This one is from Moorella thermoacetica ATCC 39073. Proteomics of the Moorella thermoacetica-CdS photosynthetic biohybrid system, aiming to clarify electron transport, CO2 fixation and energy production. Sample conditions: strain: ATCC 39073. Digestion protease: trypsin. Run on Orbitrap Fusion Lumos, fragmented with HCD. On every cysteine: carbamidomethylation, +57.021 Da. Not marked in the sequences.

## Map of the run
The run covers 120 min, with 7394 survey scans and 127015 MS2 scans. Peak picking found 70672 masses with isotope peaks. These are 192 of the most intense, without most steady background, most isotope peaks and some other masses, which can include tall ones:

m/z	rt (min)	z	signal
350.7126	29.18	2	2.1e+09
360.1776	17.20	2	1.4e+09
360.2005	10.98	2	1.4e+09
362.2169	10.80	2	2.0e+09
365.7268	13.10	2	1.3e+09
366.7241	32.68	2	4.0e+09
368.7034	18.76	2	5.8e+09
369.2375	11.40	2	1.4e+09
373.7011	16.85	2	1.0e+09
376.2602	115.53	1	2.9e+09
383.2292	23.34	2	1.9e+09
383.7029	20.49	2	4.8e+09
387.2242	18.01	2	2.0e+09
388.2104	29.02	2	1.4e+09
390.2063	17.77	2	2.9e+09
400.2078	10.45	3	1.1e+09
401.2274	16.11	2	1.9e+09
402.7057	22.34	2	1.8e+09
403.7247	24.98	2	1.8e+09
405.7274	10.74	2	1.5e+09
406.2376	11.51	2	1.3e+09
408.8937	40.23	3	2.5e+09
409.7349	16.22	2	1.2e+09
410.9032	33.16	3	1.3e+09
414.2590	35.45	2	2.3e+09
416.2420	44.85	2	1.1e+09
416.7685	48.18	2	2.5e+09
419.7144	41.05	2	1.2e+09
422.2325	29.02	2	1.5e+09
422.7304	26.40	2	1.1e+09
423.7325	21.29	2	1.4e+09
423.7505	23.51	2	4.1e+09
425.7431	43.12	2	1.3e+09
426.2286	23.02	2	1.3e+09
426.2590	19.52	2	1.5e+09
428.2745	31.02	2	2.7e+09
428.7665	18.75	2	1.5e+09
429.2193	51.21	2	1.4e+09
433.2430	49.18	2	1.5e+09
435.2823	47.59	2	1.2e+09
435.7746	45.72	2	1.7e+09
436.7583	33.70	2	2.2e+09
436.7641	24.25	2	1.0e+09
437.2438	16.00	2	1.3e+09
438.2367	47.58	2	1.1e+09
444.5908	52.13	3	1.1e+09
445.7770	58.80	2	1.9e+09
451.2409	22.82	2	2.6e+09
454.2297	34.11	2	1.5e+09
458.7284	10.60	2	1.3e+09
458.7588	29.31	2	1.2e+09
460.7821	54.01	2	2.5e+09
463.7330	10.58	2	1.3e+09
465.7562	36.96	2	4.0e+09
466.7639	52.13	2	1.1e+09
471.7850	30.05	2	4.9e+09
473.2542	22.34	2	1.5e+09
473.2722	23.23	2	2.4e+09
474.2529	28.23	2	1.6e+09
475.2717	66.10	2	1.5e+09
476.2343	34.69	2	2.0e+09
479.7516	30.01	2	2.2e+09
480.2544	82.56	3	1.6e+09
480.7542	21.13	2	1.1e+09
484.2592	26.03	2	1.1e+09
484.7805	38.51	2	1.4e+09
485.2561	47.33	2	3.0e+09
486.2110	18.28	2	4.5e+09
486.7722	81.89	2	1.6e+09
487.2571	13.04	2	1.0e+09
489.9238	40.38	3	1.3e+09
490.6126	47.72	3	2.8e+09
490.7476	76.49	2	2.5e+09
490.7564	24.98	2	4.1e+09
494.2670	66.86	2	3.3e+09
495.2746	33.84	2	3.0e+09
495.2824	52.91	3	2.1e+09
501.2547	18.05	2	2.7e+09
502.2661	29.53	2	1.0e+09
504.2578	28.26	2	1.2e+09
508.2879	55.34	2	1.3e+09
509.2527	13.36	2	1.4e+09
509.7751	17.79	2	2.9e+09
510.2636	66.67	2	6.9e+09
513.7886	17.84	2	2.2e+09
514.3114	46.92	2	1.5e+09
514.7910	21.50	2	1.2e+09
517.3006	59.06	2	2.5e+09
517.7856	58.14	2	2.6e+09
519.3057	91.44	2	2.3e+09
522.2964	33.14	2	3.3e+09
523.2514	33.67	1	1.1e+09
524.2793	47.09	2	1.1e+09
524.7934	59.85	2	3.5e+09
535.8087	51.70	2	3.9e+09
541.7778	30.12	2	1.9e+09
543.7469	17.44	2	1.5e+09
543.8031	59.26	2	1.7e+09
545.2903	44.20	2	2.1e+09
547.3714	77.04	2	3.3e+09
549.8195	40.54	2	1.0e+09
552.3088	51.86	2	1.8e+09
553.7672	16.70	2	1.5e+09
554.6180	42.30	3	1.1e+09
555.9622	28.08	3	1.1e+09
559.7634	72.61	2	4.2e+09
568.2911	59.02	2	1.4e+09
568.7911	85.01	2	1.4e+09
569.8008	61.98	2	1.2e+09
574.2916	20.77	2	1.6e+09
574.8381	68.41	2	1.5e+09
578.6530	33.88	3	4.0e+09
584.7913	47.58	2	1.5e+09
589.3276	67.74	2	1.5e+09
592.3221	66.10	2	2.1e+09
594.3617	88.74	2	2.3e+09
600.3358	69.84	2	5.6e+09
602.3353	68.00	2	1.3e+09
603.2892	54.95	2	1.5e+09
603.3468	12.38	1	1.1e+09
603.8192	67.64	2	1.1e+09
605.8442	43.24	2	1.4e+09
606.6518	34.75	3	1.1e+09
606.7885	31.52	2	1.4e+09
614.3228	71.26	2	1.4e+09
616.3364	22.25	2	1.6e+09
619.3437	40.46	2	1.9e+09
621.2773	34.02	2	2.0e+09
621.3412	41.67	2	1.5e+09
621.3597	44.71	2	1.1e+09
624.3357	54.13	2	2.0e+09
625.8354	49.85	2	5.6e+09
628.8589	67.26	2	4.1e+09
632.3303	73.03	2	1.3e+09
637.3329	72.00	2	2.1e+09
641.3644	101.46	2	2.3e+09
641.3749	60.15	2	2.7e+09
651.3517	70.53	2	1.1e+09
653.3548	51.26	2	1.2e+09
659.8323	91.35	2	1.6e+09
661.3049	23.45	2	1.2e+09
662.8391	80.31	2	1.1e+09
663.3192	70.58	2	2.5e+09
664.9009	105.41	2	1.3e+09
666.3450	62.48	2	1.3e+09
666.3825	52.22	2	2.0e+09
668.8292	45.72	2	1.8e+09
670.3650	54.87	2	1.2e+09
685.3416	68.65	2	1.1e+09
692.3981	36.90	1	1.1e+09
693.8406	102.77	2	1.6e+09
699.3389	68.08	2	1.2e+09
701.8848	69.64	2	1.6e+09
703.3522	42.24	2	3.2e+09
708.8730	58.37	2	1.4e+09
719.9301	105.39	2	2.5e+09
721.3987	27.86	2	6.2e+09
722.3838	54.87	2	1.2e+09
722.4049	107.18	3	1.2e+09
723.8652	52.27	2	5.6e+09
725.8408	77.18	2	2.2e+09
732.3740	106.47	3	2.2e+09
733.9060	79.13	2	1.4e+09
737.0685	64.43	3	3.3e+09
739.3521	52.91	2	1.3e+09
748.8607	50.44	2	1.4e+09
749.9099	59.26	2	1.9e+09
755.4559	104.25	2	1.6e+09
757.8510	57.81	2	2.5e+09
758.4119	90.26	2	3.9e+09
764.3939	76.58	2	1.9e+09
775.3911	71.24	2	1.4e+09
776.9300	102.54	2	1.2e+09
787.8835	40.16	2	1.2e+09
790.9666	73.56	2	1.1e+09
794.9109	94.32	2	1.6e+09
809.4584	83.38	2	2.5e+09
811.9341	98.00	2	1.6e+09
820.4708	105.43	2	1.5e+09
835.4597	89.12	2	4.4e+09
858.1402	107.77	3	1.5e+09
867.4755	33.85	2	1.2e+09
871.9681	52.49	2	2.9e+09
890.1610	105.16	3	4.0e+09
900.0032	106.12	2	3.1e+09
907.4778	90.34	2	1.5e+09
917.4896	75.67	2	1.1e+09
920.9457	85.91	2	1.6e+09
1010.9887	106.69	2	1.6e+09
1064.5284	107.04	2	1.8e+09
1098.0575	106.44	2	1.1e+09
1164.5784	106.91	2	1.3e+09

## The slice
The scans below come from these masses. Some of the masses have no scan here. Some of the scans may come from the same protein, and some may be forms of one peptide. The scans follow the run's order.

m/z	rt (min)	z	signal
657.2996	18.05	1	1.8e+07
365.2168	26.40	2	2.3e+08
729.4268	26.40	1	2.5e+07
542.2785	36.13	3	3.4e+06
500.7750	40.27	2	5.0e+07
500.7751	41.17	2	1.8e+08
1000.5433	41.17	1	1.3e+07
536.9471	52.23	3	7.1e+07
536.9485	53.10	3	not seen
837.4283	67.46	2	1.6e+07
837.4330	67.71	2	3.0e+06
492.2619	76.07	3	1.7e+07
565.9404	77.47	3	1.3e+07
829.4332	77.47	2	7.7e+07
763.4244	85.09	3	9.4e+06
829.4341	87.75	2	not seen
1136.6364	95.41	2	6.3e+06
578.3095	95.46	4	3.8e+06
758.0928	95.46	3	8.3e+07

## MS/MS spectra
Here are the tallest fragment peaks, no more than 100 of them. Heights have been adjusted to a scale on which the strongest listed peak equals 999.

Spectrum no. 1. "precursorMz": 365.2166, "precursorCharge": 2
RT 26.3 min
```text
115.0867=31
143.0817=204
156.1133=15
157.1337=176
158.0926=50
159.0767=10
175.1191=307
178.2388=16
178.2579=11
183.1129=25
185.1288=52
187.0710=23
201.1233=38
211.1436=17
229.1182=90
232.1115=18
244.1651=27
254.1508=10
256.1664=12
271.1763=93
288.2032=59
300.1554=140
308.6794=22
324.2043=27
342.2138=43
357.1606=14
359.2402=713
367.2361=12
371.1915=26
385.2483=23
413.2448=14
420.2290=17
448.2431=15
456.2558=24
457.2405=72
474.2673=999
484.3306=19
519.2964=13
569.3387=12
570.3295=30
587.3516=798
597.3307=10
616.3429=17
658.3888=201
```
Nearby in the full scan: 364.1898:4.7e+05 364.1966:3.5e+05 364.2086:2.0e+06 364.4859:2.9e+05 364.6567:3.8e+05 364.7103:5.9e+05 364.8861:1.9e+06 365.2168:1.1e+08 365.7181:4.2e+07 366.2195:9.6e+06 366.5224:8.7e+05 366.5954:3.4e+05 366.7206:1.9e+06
Candidate: AALDAIR
How sure: 0.99
Fragment annotation: y1 (175.1191) | y2 (288.2032) | y3 (359.2402) | y4 (474.2673) | y5 (587.3516) | y6 (658.3888) | b2 (143.0817) | b3 (256.1664) | b4 (371.1915) | y1-NH3 (158.0926) | y2-NH3 (271.1763) | y3-NH3 (342.2138) | y4-H2O (456.2558) | y4-NH3 (457.2405) | y5-H2O (569.3387) | y5-NH3 (570.3295) | a2 (115.0867) | internal AL-CO (157.1337) | internal DA-CO (159.0767) | internal AL (185.1288) | internal DA (187.0710) | internal LD-CO (201.1233) | internal LD (229.1182) | internal ALD (300.1554)

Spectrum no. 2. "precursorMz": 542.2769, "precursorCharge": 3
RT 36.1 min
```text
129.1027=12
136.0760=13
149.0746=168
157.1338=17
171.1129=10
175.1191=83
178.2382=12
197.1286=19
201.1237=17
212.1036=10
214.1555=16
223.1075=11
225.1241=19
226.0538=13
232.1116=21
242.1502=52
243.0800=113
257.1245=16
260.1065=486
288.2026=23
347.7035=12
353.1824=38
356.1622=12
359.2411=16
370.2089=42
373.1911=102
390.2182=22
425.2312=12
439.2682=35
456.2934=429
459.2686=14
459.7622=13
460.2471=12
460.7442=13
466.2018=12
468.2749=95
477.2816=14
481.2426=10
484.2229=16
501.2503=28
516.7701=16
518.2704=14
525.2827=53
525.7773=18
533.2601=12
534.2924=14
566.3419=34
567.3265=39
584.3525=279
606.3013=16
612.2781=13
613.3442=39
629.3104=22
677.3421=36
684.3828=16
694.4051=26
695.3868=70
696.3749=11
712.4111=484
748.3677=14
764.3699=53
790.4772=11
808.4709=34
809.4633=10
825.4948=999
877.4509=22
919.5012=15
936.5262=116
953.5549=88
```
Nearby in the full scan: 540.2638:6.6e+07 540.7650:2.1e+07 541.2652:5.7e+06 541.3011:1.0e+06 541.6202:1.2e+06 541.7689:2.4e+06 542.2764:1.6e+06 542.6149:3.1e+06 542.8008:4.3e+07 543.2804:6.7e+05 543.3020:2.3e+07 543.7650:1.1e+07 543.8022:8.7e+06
Candidate: AIGDHGVNIAAM[Oxidation]QVGR
How sure: 0.70
Alternative assignments: something else (0.30)
Fragment annotation: y1 (175.1191) | y4 (459.2686) | y5 (606.3013) | y6 (677.3421) | y7 (748.3677) | b3 (242.1502) | b8 (764.3699) | b9 (877.4509) | y6-CH4SO (613.3442) | y7-CH4SO (684.3828) | a2 (157.1338) | a3 (214.1555)

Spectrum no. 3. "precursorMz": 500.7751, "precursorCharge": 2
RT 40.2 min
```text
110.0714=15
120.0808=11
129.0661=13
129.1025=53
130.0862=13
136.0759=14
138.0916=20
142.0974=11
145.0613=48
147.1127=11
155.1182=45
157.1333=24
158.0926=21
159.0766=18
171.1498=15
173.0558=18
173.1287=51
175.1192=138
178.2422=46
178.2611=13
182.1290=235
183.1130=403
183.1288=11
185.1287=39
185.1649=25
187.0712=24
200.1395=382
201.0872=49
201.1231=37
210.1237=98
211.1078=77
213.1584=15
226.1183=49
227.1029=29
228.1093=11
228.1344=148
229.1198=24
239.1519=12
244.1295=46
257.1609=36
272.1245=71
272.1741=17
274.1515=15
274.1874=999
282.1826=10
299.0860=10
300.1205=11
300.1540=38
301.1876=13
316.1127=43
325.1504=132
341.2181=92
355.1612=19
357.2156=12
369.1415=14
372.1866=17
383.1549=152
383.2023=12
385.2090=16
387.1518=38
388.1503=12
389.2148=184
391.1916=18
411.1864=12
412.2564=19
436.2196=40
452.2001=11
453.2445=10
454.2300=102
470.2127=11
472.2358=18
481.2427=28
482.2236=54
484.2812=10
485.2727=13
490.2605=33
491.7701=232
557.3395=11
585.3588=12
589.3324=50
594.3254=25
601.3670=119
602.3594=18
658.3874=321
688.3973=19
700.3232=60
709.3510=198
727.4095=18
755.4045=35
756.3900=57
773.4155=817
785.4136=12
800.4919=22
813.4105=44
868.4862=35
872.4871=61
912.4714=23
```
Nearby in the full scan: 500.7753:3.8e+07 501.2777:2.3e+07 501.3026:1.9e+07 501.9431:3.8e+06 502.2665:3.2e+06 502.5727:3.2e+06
Candidate: QVDGVLDVR
How sure: 0.99
Fragment annotation: y1 (175.1192) | y2 (274.1874) | y3 (389.2148) | y5 (601.3670) | y5++ (301.1876) | y6 (658.3874) | y7 (773.4155) | y8 (872.4871) | b2 (228.1344) | y1-NH3 (158.0926) | y2-NH3 (257.1609) | y3-NH3 (372.1866) | y4-NH3 (485.2727) | y7-H2O (755.4045) | y7-NH3 (756.3900) | b2-H2O (210.1237) | b2-NH3 (211.1078) | b3-H2O (325.1504) | b4-NH3 (383.1549) | b5-H2O (481.2427) | b5-NH3 (482.2236) | b6-H2O (594.3254) | b7-H2O (709.3510) | a2 (200.1395) | parent-H2O++ (491.7701) | internal DG-CO (145.0613) | internal DG (173.0558) | internal VL-CO (185.1649) | internal LD-CO (201.1231) | internal VL (213.1584) | internal LD (229.1198) | internal VDG (272.1245) | internal DGVL (385.2090)
Probable second peptide in the scan: VREDAELVVVSER (3+), giving y3 (391.1916) | y4 (490.2605) | y5 (589.3324) | y6 (688.3973) | b6 (700.3232) | b7 (813.4105)

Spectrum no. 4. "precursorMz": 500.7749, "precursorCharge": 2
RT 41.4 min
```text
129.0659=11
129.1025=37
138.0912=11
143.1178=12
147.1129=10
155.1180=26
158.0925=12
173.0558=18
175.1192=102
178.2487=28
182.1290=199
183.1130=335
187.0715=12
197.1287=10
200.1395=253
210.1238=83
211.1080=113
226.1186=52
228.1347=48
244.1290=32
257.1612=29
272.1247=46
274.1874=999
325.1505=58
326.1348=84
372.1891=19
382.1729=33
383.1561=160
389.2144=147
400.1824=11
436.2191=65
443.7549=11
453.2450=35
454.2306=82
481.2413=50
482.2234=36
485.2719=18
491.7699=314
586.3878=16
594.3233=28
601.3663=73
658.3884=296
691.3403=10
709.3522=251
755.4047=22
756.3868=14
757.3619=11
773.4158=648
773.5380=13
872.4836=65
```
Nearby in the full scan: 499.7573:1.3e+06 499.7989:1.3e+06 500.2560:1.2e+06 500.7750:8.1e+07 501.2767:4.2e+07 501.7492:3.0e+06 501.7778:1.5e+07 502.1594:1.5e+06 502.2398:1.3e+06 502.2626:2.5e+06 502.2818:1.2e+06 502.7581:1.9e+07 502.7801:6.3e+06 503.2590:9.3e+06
Same precursor as scan 3. The peaks in common include that scan's b2, y1, y2, y3, y5, y6, y7 and y8.
Candidate: QVDGVLDVR
How sure: 0.99
Fragment annotation: y1 (175.1192) | y2 (274.1874) | y3 (389.2144) | y5 (601.3663) | y6 (658.3884) | y7 (773.4158) | y8 (872.4836) | b2 (228.1347) | b4 (400.1824) | y1-NH3 (158.0925) | y2-NH3 (257.1612) | y3-NH3 (372.1891) | y4-NH3 (485.2719) | y7-H2O (755.4047) | y7-NH3 (756.3868) | b2-H2O (210.1238) | b2-NH3 (211.1080) | b3-H2O (325.1505) | b3-NH3 (326.1348) | b4-H2O (382.1729) | b4-NH3 (383.1561) | b5-H2O (481.2413) | b5-NH3 (482.2234) | b6-H2O (594.3233) | b7-H2O (709.3522) | a2 (200.1395) | parent-H2O++ (491.7699) | internal DG (173.0558) | internal VDG (272.1247)

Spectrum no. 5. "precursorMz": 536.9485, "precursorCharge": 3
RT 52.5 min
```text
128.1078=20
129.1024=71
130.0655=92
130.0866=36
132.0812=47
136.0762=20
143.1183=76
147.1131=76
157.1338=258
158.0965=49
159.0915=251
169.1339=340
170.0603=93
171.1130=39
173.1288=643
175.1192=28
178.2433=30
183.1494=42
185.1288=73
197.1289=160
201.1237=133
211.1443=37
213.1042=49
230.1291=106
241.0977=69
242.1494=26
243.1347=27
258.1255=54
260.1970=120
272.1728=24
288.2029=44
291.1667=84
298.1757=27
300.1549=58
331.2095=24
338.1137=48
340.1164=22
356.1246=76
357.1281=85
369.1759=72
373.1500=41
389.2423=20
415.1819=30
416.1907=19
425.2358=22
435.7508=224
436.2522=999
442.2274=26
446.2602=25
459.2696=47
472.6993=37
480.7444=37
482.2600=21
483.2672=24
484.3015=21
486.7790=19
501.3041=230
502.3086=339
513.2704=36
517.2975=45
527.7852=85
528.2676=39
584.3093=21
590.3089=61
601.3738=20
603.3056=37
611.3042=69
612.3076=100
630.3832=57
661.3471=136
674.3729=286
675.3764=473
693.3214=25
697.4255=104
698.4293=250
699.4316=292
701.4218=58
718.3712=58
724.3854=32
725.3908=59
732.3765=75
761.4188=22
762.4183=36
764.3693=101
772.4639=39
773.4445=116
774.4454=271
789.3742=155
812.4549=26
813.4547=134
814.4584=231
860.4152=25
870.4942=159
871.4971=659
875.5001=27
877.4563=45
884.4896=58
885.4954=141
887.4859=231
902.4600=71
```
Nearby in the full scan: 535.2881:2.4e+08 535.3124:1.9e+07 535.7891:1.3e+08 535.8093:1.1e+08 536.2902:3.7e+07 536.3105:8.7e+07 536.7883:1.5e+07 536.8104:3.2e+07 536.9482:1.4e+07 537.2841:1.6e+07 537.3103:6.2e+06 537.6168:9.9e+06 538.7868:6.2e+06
Candidate: AIGDHGVNIAAMQVGR
How sure: 0.90
Fragment annotation: y1 (175.1192) | y3 (331.2095) | y4 (459.2696) | y5 (590.3089) | y6 (661.3471) | y7 (732.3765) | y15+++ (513.2704) | b2 (185.1288) | b3 (242.1494) | b8 (764.3693) | b9 (877.4563) | a2 (157.1338)

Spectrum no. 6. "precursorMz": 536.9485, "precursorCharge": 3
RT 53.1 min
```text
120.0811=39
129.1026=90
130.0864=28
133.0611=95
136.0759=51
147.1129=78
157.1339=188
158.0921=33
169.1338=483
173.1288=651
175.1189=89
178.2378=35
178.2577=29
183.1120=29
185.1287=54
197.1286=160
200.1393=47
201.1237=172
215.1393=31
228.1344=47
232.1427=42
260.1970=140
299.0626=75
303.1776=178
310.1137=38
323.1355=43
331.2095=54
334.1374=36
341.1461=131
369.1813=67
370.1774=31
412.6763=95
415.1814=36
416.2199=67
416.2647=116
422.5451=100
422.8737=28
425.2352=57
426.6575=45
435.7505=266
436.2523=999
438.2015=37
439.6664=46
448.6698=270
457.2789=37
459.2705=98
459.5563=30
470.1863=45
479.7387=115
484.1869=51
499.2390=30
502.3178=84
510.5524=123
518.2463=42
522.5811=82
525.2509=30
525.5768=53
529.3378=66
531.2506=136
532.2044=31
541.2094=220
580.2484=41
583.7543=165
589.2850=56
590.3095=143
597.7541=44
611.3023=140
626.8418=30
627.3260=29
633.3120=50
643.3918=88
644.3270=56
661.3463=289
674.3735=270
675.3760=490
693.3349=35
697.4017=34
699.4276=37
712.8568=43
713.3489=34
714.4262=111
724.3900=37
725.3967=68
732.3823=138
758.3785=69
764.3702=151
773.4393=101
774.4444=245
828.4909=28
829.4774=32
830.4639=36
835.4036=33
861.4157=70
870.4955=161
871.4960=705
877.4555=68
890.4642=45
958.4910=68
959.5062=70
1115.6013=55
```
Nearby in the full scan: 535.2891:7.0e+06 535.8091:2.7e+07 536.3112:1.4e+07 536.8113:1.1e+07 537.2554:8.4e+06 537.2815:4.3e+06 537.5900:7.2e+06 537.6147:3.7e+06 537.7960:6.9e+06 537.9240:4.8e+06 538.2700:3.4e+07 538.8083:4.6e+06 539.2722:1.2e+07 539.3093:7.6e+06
Same precursor as scan 5. Shared peaks include scan 5's b8, b9, y1, y3, y4, y5, y6 and y7.
Candidate: AIGDHGVNIAAMQVGR
How sure: 0.90
Fragment annotation: y1 (175.1189) | y2 (232.1427) | y3 (331.2095) | y4 (459.2705) | y5 (590.3095) | y6 (661.3463) | y7 (732.3823) | y9 (959.5062) | y11 (1115.6013) | y14++ (712.8568) | b2 (185.1287) | b8 (764.3702) | b9 (877.4555) | y1-NH3 (158.0921) | y6-NH3 (644.3270) | a2 (157.1339)

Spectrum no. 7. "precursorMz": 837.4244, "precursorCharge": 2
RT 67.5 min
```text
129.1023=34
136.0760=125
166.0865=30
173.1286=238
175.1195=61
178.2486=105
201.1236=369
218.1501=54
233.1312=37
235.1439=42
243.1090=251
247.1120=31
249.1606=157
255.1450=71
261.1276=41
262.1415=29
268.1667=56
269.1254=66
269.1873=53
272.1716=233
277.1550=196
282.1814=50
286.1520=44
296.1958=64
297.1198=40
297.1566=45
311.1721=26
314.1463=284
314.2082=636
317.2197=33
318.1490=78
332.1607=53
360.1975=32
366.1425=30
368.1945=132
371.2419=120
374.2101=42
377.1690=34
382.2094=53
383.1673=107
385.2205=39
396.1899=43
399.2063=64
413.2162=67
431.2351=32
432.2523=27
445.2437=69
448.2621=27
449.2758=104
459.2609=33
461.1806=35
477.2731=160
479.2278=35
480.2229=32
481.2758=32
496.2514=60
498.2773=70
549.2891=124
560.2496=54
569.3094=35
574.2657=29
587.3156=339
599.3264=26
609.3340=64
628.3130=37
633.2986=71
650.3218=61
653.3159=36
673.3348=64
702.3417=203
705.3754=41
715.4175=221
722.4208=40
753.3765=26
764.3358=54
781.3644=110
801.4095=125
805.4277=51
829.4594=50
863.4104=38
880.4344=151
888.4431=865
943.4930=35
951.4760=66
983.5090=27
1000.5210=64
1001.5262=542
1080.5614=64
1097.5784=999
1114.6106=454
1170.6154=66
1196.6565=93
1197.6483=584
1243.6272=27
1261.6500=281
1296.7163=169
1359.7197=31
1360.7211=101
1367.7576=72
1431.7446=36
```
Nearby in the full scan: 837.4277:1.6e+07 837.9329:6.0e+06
Candidate: GGQAVM[Oxidation]LISVDSEVPR
How sure: 0.90
Fragment annotation: y1 (175.1195) | y2 (272.1716) | y3 (371.2419) | y5 (587.3156) | y6 (702.3417) | y7 (801.4095) | y8 (888.4431) | y9 (1001.5262) | y10 (1114.6106) | y11 (1261.6500) | y12 (1360.7211) | y13 (1431.7446) | b3 (243.1090) | b4 (314.1463) | b5 (413.2162) | b6 (560.2496) | b7 (673.3348) | y2-NH3 (255.1450) | y5-H2O (569.3094) | y9-H2O (983.5090) | y10-NH3 (1097.5784) | y11-CH4SO (1197.6483) | y11-H2O (1243.6272) | y12-CH4SO (1296.7163) | y13-CH4SO (1367.7576) | b4-NH3 (297.1198) | b5-NH3 (396.1899) | b6-CH4SO (496.2514) | b7-CH4SO (609.3340) | b8-CH4SO (722.4208) | a4 (286.1520) | a5 (385.2205) | parent-CH4SO++ (805.4277) | internal IS-CO (173.1286) | internal IS (201.1236) | internal M[Oxidation]L-CO (233.1312) | internal VM[Oxidation] (247.1120) | internal M[Oxidation]L (261.1276) | internal LIS-H2O (296.1958) | internal LIS (314.2082) | internal AVM[Oxidation] (318.1490) | internal VM[Oxidation]L (360.1975) | internal M[Oxidation]LI (374.2101) | internal AVM[Oxidation]L (431.2351)

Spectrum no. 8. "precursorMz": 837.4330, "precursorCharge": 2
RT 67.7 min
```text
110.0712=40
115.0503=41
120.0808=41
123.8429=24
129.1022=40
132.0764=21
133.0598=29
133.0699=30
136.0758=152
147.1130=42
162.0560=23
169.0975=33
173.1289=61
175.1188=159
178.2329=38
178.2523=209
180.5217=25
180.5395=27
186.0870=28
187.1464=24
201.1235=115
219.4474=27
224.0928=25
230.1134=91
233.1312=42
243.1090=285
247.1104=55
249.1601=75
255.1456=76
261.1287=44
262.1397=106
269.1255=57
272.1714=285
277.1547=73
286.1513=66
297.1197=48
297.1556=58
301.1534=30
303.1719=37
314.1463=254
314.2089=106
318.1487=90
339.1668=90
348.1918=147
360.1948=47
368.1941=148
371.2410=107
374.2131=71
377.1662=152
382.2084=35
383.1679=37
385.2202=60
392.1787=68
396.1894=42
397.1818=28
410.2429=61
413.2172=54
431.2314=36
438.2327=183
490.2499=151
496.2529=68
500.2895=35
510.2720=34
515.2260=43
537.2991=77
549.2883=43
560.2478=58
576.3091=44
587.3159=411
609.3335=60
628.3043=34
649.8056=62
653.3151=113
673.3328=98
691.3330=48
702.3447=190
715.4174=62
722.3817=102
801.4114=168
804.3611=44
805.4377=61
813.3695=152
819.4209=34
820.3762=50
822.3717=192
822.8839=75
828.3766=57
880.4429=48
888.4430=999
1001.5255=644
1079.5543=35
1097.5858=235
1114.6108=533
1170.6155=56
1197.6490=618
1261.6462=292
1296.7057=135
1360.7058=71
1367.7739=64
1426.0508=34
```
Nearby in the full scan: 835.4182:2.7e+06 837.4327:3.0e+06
Same precursor as scan 7 and at about the same time. The peaks in common include that scan's y5, y6, y7, y8, y9, y10, y11 and y12.
Candidate: GGQAVM[Oxidation]LISVDSEVPR
How sure: 0.99
Fragment annotation: y1 (175.1188) | y2 (272.1714) | y3 (371.2410) | y5 (587.3159) | y6 (702.3447) | y7 (801.4114) | y8 (888.4430) | y9 (1001.5255) | y10 (1114.6108) | y11 (1261.6462) | y12 (1360.7058) | b2 (115.0503) | b3 (243.1090) | b4 (314.1463) | b5 (413.2172) | b6 (560.2478) | b7 (673.3328) | y2-NH3 (255.1456) | y10-NH3 (1097.5858) | y11-CH4SO (1197.6490) | b4-NH3 (297.1197) | b5-NH3 (396.1894) | b6-CH4SO (496.2529) | b7-CH4SO (609.3335) | a4 (286.1513) | a5 (385.2202) | internal IS-CO (173.1289) | internal GQ (186.0870) | internal IS (201.1235) | internal M[Oxidation]L-CO (233.1312) | internal VM[Oxidation] (247.1104) | internal M[Oxidation]L (261.1287) | internal LIS (314.2089) | internal AVM[Oxidation] (318.1487) | internal VM[Oxidation]L (360.1948) | internal M[Oxidation]LI (374.2131) | internal AVM[Oxidation]L (431.2314)

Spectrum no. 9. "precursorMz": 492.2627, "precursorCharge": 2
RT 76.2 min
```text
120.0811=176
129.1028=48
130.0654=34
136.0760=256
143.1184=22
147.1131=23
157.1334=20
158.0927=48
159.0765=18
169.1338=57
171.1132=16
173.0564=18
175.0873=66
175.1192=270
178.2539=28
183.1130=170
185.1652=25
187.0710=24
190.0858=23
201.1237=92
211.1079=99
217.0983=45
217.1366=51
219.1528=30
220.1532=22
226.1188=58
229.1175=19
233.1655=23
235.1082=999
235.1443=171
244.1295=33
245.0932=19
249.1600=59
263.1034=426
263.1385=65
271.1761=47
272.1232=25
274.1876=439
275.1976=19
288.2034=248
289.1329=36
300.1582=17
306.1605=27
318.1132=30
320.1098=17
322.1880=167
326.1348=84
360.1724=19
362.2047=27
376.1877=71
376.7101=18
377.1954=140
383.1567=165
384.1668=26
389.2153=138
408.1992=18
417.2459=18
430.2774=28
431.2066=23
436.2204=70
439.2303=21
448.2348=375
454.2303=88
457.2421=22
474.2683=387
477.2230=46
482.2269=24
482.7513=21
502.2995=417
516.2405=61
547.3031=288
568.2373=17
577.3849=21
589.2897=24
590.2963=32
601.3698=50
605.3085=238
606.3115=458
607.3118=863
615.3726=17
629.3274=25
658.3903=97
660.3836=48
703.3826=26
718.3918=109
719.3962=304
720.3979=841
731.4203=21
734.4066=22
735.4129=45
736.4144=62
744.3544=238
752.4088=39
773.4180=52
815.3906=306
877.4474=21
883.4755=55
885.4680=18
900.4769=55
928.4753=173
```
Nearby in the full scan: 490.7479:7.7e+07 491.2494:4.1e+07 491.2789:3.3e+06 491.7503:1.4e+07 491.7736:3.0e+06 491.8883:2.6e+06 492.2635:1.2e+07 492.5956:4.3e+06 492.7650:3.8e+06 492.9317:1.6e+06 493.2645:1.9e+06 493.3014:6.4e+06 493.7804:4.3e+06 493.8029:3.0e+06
Compared with scan 4, this peptide measures about 17.02 Da lighter. The peaks in common include scan 4's y1, y2, y3, y5, y6 and y7. Moved by the same mass: that scan's b2 to 211.1079, b4 to 383.1567.
Candidate: [Gln->pyro-Glu]-QVDGVLDVR
How sure: 0.99
Fragment annotation: y1 (175.1192) | y2 (274.1876) | y3 (389.2153) | y4 (502.2995) | y5 (601.3698) | y6 (658.3903) | y7 (773.4180) | b2 (211.1079) | b3 (326.1348) | b4 (383.1567) | b5 (482.2269) | y1-NH3 (158.0927) | a2 (183.1130) | a5 (454.2303)
Probable second peptide in the scan: TREEIDALVAAMR (3+), giving y2 (306.1605) | y3 (377.1954) | y4 (448.2348) | b4 (516.2405) | y5 (547.3031) | b5 (629.3274) | y6 (660.3836) | y7 (731.4203) | b6 (744.3544) | b7 (815.3906) | b8 (928.4753)

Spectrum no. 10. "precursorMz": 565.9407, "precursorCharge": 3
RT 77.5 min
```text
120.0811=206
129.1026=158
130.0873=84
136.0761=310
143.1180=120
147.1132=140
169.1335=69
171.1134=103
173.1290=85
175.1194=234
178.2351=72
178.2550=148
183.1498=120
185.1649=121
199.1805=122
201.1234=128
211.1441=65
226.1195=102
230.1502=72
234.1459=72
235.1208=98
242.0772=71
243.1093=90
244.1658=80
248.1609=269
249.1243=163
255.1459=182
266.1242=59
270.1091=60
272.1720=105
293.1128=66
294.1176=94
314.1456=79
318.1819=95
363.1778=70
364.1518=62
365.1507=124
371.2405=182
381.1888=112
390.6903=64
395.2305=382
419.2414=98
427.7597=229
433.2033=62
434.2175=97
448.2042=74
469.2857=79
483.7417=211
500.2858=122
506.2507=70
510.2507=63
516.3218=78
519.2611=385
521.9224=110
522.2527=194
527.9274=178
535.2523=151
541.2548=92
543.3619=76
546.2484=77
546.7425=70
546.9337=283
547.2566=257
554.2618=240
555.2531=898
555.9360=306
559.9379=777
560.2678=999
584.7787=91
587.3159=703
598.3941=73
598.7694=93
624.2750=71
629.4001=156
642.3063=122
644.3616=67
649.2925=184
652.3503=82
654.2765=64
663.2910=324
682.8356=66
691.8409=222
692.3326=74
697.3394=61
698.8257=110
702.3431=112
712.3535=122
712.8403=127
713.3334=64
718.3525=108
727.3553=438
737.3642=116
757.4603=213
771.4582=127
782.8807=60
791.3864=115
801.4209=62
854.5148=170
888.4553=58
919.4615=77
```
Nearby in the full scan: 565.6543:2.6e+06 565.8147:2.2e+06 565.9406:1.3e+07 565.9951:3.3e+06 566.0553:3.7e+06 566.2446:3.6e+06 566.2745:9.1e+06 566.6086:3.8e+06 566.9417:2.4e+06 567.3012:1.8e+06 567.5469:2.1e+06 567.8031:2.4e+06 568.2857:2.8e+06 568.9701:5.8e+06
Candidate: no peptide assigned

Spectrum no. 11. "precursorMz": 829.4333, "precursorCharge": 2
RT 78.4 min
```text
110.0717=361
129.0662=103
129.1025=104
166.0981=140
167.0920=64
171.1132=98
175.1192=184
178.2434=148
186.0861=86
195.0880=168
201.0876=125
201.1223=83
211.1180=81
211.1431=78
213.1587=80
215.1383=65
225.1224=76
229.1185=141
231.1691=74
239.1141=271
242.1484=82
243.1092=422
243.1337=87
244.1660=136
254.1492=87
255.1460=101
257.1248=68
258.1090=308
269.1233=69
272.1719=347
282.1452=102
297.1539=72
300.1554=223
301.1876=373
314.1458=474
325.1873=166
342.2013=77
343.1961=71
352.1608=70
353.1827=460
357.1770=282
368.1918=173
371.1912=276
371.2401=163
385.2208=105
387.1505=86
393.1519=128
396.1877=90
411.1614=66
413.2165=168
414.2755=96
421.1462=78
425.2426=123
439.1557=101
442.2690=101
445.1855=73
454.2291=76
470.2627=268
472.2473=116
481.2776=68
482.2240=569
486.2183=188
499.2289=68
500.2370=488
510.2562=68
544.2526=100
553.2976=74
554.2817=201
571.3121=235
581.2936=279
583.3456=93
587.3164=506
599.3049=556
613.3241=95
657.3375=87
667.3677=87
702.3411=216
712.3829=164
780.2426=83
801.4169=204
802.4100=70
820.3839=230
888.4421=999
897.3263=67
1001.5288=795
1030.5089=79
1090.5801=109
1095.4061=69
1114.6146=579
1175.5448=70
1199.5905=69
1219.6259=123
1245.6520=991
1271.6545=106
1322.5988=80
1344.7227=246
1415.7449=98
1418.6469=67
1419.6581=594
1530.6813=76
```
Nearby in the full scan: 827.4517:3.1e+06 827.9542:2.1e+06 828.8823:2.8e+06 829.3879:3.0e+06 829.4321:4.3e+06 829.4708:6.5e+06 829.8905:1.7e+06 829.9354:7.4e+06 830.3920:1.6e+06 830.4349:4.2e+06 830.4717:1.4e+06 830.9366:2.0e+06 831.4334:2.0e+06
Compared with scan 7, the neutral mass is about 15.98 Da lighter. The peaks in common include that scan's y2, y3, y5, y6, y7, y8, y9 and y10. Shifted by that mass: scan 7's b7 to 657.3375, y11 to 1245.6520, y12 to 1344.7227, y13 to 1415.7449.
Candidate: GGQAVMLISVDSEVPR
How sure: 0.99
Fragment annotation: y1 (175.1192) | y2 (272.1719) | y3 (371.2401) | y5 (587.3164) | y6 (702.3411) | y7 (801.4169) | y8 (888.4421) | y9 (1001.5288) | y10 (1114.6146) | y11 (1245.6520) | y12 (1344.7227) | y13 (1415.7449) | b3 (243.1092) | b4 (314.1458) | b5 (413.2165) | b6 (544.2526) | b7 (657.3375) | y2-NH3 (255.1460) | b5-NH3 (396.1877) | a5 (385.2208) | internal GQA (257.1248)
Probable second peptide in the scan: EDGHEDDVFSLIGPK (2+), giving y2 (244.1660) | y3 (301.1876) | b4 (439.1557) | b8 (897.3263) | y10 (1090.5801) | y11 (1219.6259)

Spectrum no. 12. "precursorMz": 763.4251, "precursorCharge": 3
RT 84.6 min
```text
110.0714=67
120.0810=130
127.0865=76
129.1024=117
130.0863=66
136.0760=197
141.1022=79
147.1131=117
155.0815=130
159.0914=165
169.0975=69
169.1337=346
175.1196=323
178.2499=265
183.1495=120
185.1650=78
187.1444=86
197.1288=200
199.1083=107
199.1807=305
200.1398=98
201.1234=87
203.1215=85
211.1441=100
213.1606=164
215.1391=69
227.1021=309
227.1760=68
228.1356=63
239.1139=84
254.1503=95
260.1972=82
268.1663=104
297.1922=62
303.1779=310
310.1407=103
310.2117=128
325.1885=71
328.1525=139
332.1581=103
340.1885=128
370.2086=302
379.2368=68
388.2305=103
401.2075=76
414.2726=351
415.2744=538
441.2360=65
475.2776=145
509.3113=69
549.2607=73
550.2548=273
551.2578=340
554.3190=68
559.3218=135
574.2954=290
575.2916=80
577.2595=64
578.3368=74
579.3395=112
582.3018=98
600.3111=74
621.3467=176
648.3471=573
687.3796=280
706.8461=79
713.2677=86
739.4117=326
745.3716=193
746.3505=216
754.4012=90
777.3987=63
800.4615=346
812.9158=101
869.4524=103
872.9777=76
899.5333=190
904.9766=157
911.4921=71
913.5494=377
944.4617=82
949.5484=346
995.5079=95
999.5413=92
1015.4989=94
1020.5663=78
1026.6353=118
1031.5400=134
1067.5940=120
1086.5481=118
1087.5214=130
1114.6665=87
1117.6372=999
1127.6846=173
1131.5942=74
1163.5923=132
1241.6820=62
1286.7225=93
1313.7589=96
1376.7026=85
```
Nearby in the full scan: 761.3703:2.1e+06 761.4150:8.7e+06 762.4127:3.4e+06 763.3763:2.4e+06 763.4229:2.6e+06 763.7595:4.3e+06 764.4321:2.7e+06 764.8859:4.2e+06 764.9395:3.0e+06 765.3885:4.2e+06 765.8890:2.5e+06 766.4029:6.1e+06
Candidate: IIGPVALAIGDHGVNIAAM[Oxidation]QVGR
How sure: 0.90
Fragment annotation: y1 (175.1196) | y11 (1131.5942) | y15++ (777.3987) | y16++ (812.9158) | y17++ (869.4524) | y18++ (904.9766) | y21++ (1031.5400) | b2 (227.1760) | b12++ (579.3395) | b14 (1313.7589) | y11-CH4SO (1067.5940) | y14-CH4SO (1376.7026) | y18-CH4SO++ (872.9777) | a2 (199.1807) | H immonium (110.0714)
Probable second peptide in the scan: VLPVPAPLPPELAGR (2+), giving b2 (213.1606) | y3 (303.1779) | b3 (310.2117) | y7 (739.4117) | y9 (949.5484) | y11 (1117.6372)

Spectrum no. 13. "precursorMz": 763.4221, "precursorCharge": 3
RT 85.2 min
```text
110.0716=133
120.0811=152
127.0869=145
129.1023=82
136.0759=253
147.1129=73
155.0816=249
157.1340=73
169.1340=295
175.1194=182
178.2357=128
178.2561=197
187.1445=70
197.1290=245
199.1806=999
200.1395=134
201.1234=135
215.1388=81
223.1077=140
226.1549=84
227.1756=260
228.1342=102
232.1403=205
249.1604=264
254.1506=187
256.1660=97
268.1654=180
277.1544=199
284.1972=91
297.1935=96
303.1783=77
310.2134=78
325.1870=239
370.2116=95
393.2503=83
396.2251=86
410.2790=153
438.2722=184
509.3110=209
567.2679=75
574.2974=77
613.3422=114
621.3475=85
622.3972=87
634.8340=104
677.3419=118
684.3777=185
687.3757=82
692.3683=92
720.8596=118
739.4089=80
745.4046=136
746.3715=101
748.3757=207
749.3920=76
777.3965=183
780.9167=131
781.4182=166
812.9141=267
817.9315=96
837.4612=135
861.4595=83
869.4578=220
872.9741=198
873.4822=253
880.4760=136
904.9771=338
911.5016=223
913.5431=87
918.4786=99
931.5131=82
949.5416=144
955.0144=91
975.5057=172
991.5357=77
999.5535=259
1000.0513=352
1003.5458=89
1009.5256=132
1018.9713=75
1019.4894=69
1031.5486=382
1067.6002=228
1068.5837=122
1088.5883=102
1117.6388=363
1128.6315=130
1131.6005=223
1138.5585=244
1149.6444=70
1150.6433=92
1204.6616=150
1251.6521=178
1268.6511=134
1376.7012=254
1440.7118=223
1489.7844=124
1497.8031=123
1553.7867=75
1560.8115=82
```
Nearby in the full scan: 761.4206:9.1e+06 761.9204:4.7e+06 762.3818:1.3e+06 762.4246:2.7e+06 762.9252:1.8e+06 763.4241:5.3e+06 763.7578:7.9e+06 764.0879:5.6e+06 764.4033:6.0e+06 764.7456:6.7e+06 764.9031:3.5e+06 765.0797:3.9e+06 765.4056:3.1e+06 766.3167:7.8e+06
The same precursor as scan 12. The peaks in common include that scan's b2, y1, y11, y15++, y16++, y17++, y18++ and y21++.
Candidate: IIGPVALAIGDHGVNIAAM[Oxidation]QVGR
How sure: 0.99
Fragment annotation: y1 (175.1194) | y2 (232.1403) | y6 (677.3419) | y7 (748.3757) | y8 (861.4595) | y9 (975.5057) | y11 (1131.6005) | y12 (1268.6511) | y12++ (634.8340) | y14 (1440.7118) | y14++ (720.8596) | y15 (1553.7867) | y15++ (777.3965) | y16++ (812.9141) | y17++ (869.4578) | y18++ (904.9771) | y21++ (1031.5486) | b2 (227.1756) | b3 (284.1972) | y6-CH4SO (613.3422) | y7-CH4SO (684.3777) | y9-CH4SO (911.5016) | y11-CH4SO (1067.6002) | y12-CH4SO (1204.6616) | y14-CH4SO (1376.7012) | y15-CH4SO (1489.7844) | y16-CH4SO++ (780.9167) | y17-CH4SO++ (837.4612) | y18-CH4SO++ (872.9741) | y21-CH4SO++ (999.5535) | a2 (199.1806) | internal GPV (254.1506) | internal ALA (256.1660) | internal IGP (268.1654) | internal GPVA (325.1870) | internal NIAA (370.2116) | H immonium (110.0716) | y16-CH4SO++ isotope (781.4182) | y18-CH4SO++ isotope (873.4822) | y21-CH4SO++ isotope (1000.0513)
Probable second peptide in the scan: YLIEEGIEVTSFK (2+), giving y1 (147.1129) | b2 (277.1544) | y8 (880.4760) | y9 (1009.5256) | y10 (1138.5585) | y11 (1251.6521)

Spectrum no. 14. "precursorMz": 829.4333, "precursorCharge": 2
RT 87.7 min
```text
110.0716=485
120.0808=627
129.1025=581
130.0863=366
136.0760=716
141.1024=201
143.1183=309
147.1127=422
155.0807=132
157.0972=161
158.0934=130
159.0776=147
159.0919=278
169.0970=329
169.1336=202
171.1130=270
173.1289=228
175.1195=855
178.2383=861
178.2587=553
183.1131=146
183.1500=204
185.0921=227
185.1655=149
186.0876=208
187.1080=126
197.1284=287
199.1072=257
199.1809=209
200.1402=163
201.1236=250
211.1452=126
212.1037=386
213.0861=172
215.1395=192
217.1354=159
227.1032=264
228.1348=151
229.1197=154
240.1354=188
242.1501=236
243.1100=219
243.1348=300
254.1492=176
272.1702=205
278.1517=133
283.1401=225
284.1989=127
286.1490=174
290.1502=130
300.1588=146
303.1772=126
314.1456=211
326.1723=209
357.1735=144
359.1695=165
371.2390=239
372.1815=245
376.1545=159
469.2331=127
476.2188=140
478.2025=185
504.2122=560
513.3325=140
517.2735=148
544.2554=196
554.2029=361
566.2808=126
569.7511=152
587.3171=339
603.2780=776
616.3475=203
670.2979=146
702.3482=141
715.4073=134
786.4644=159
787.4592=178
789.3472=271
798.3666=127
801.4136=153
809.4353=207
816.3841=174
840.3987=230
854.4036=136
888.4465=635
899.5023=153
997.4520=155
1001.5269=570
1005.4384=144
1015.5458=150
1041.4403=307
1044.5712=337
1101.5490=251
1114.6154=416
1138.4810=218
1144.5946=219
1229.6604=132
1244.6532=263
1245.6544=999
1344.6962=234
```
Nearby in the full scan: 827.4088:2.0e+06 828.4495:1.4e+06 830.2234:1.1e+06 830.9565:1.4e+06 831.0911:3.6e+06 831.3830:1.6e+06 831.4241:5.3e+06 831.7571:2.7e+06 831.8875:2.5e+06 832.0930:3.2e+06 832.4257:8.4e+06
Same precursor as scan 11, but 9 min later. Recurring here: scan 11's y3, y5, y6, y7, y8, y9, y10 and y11.
Candidate: GGQAVMLISVDSEVPR
How sure: 0.99
Fragment annotation: y1 (175.1195) | y2 (272.1702) | y3 (371.2390) | y5 (587.3171) | y6 (702.3482) | y7 (801.4136) | y8 (888.4465) | y9 (1001.5269) | y10 (1114.6154) | y11 (1245.6544) | b3 (243.1100) | b4 (314.1456) | b6 (544.2554) | y1-NH3 (158.0934) | internal EVP (326.1723)

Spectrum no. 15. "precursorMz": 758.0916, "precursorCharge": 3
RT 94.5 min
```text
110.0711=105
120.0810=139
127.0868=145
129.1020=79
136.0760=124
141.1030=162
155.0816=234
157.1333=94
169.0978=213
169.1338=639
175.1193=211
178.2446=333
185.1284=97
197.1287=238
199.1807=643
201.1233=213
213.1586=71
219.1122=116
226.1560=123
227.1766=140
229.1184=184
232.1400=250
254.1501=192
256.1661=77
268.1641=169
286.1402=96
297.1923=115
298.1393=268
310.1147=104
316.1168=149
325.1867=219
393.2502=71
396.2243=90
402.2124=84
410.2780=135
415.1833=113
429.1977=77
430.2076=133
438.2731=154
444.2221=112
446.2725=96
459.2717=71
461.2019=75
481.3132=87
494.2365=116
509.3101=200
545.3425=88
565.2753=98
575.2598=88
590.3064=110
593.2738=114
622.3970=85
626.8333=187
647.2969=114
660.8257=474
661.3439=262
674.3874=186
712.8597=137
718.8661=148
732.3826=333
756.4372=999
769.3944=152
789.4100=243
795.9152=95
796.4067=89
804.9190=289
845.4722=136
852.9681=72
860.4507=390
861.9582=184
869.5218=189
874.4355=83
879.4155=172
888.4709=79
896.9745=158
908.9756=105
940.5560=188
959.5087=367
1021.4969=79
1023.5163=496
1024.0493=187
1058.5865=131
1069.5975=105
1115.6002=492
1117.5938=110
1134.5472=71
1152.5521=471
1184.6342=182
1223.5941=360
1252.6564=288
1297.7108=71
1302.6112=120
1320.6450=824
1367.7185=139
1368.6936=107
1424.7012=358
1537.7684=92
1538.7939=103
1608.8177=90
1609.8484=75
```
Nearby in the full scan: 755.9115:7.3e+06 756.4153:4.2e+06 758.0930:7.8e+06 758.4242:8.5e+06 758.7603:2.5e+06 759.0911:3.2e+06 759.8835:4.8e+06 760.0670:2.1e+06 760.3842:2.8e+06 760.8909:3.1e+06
Against scan 13, this peptide measures about 15.99 Da lighter. The peaks in common include scan 13's b2, y1 and y2. Moved by the same mass: that scan's y6 to 661.3439, y7 to 732.3826, y8 to 845.4722, y9 to 959.5087, y11 to 1115.6002.
Candidate: IIGPVALAIGDHGVNIAAMQVGR
How sure: 0.99
Fragment annotation: y1 (175.1193) | y2 (232.1400) | y4 (459.2717) | y5 (590.3064) | y6 (661.3439) | y7 (732.3826) | y8 (845.4722) | y9 (959.5087) | y10 (1058.5865) | y11 (1115.6002) | y12 (1252.6564) | y12++ (626.8333) | y14 (1424.7012) | y14++ (712.8597) | y15 (1537.7684) | y15++ (769.3944) | y16 (1608.8177) | y16++ (804.9190) | y18++ (896.9745) | b2 (227.1766) | y16-H2O++ (795.9152) | y16-NH3++ (796.4067) | y18-NH3++ (888.4709) | a2 (199.1807) | internal GPV (254.1501) | internal ALA (256.1661) | internal IGP (268.1641) | internal GDH (310.1147) | internal GPVA (325.1867) | H immonium (110.0711)
Probable second peptide in the scan: VEGEVPGMAVGSHFLWMPDGR (3+), giving b2 (229.1184) | b3 (286.1402) | b4 (415.1833) | y4 (444.2221) | y5 (575.2598) | y8 (1021.4969) | y11 (1302.6112)

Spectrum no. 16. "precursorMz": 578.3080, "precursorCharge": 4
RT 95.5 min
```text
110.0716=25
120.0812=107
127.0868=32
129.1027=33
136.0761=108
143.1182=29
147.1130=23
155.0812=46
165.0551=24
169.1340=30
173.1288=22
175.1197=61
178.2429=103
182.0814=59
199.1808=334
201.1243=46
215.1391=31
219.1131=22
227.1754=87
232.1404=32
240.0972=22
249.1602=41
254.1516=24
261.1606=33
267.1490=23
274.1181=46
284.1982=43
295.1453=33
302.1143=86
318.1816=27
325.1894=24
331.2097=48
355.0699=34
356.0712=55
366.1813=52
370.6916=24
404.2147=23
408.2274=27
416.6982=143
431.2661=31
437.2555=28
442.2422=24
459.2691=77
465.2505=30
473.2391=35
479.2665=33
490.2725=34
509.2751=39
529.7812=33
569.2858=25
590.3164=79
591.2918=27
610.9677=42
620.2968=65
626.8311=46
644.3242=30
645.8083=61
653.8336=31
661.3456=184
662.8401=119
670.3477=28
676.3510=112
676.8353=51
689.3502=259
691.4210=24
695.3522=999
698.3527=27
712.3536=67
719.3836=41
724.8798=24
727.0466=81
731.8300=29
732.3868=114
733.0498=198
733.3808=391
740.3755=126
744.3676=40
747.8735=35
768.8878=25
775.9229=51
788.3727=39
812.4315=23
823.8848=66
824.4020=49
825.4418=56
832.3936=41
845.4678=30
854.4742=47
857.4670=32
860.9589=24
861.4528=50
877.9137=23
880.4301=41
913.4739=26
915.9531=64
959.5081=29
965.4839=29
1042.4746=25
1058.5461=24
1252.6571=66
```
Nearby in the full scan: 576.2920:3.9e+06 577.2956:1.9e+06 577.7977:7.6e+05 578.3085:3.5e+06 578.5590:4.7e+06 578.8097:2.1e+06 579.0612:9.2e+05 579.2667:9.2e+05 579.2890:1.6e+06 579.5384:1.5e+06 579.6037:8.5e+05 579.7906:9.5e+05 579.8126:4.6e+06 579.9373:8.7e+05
Relative to scan 15, the neutral mass is about 37.95 Da heavier. Shared peaks include scan 15's y1, y2, y4, y5, y6, y7, y8 and y9. Shifted by that mass, divided by the ion's charge: scan 15's y14++ to 731.8300, y15++ to 788.3727, y16++ to 823.8848, y18++ to 915.9531.
Candidate: IIGPVALAIGDHGVNIAAMQVGR with a calcium ion in place of two protons (+37.947 Da); the site is not settled
How sure: 0.90
Fragment annotation: y1 (175.1197) | y2 (232.1404) | y3 (331.2097) | y4 (459.2691) | y5 (590.3164) | y6 (661.3456) | y7 (732.3868) | y8 (845.4678) | y9 (959.5081) | y14++ (731.8300) | y15++ (788.3727) | y16++ (823.8848) | y17++ (880.4301) | y18++ (915.9531) | y18+++ (610.9677) | y19++ (965.4839) | y21+++ (695.3522) | y22+++ (733.0498) | b2 (227.1754) | b3 (284.1982) | b11 (1058.5461) | b13 (1252.6571) | b13++ (626.8311) | b14++ (676.3510) | b15++ (733.3808) | b17++ (825.4418) | b18++ (860.9589) | y4-NH3 (442.2422) | y6-NH3 (644.3242) | a2 (199.1808) | internal GP-CO (127.0868) | internal GP (155.0812) | internal GPV (254.1516) | internal GPVA (325.1894) | H immonium (110.0716)

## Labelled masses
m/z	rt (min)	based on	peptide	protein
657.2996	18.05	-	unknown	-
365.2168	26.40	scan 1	AALDAIR	D-3-phosphoglycerate dehydrogenase (Q2RMH9)
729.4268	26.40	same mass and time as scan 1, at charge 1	AALDAIR	D-3-phosphoglycerate dehydrogenase (Q2RMH9)
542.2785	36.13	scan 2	AIGDHGVNIAAM[Oxidation]QVGR (uncertain)	D-3-phosphoglycerate dehydrogenase (Q2RMH9), if the peptide is right
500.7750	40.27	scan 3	QVDGVLDVR	D-3-phosphoglycerate dehydrogenase (Q2RMH9)
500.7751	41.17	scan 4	QVDGVLDVR	D-3-phosphoglycerate dehydrogenase (Q2RMH9)
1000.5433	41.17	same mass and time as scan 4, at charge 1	QVDGVLDVR	D-3-phosphoglycerate dehydrogenase (Q2RMH9)
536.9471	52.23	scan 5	AIGDHGVNIAAMQVGR	D-3-phosphoglycerate dehydrogenase (Q2RMH9)
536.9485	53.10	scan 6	AIGDHGVNIAAMQVGR	D-3-phosphoglycerate dehydrogenase (Q2RMH9)
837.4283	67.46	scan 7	GGQAVM[Oxidation]LISVDSEVPR	D-3-phosphoglycerate dehydrogenase (Q2RMH9)
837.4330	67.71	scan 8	GGQAVM[Oxidation]LISVDSEVPR	D-3-phosphoglycerate dehydrogenase (Q2RMH9)
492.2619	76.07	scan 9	[Gln->pyro-Glu]-QVDGVLDVR	D-3-phosphoglycerate dehydrogenase (Q2RMH9)
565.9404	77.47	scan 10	unknown	-
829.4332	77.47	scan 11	GGQAVMLISVDSEVPR	D-3-phosphoglycerate dehydrogenase (Q2RMH9)
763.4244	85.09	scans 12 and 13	IIGPVALAIGDHGVNIAAM[Oxidation]QVGR	D-3-phosphoglycerate dehydrogenase (Q2RMH9)
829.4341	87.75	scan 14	GGQAVMLISVDSEVPR	D-3-phosphoglycerate dehydrogenase (Q2RMH9)
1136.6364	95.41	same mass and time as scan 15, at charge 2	IIGPVALAIGDHGVNIAAMQVGR	D-3-phosphoglycerate dehydrogenase (Q2RMH9)
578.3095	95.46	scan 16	IIGPVALAIGDHGVNIAAMQVGR with a calcium ion in place of two protons (+37.947 Da) (unlocalised)	D-3-phosphoglycerate dehydrogenase (Q2RMH9)
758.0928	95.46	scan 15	IIGPVALAIGDHGVNIAAMQVGR	D-3-phosphoglycerate dehydrogenase (Q2RMH9)

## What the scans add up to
- Scans 1, 3, 4, 5, 6, 7, 8, 9, 11, 12, 13, 14, 15 and 16: 5 peptides of D-3-phosphoglycerate dehydrogenase (Moth_0020, Q2RMH9). These scans cover residues 464-486 and 490-521 of its 525 residues. Scan 2 may belong here too.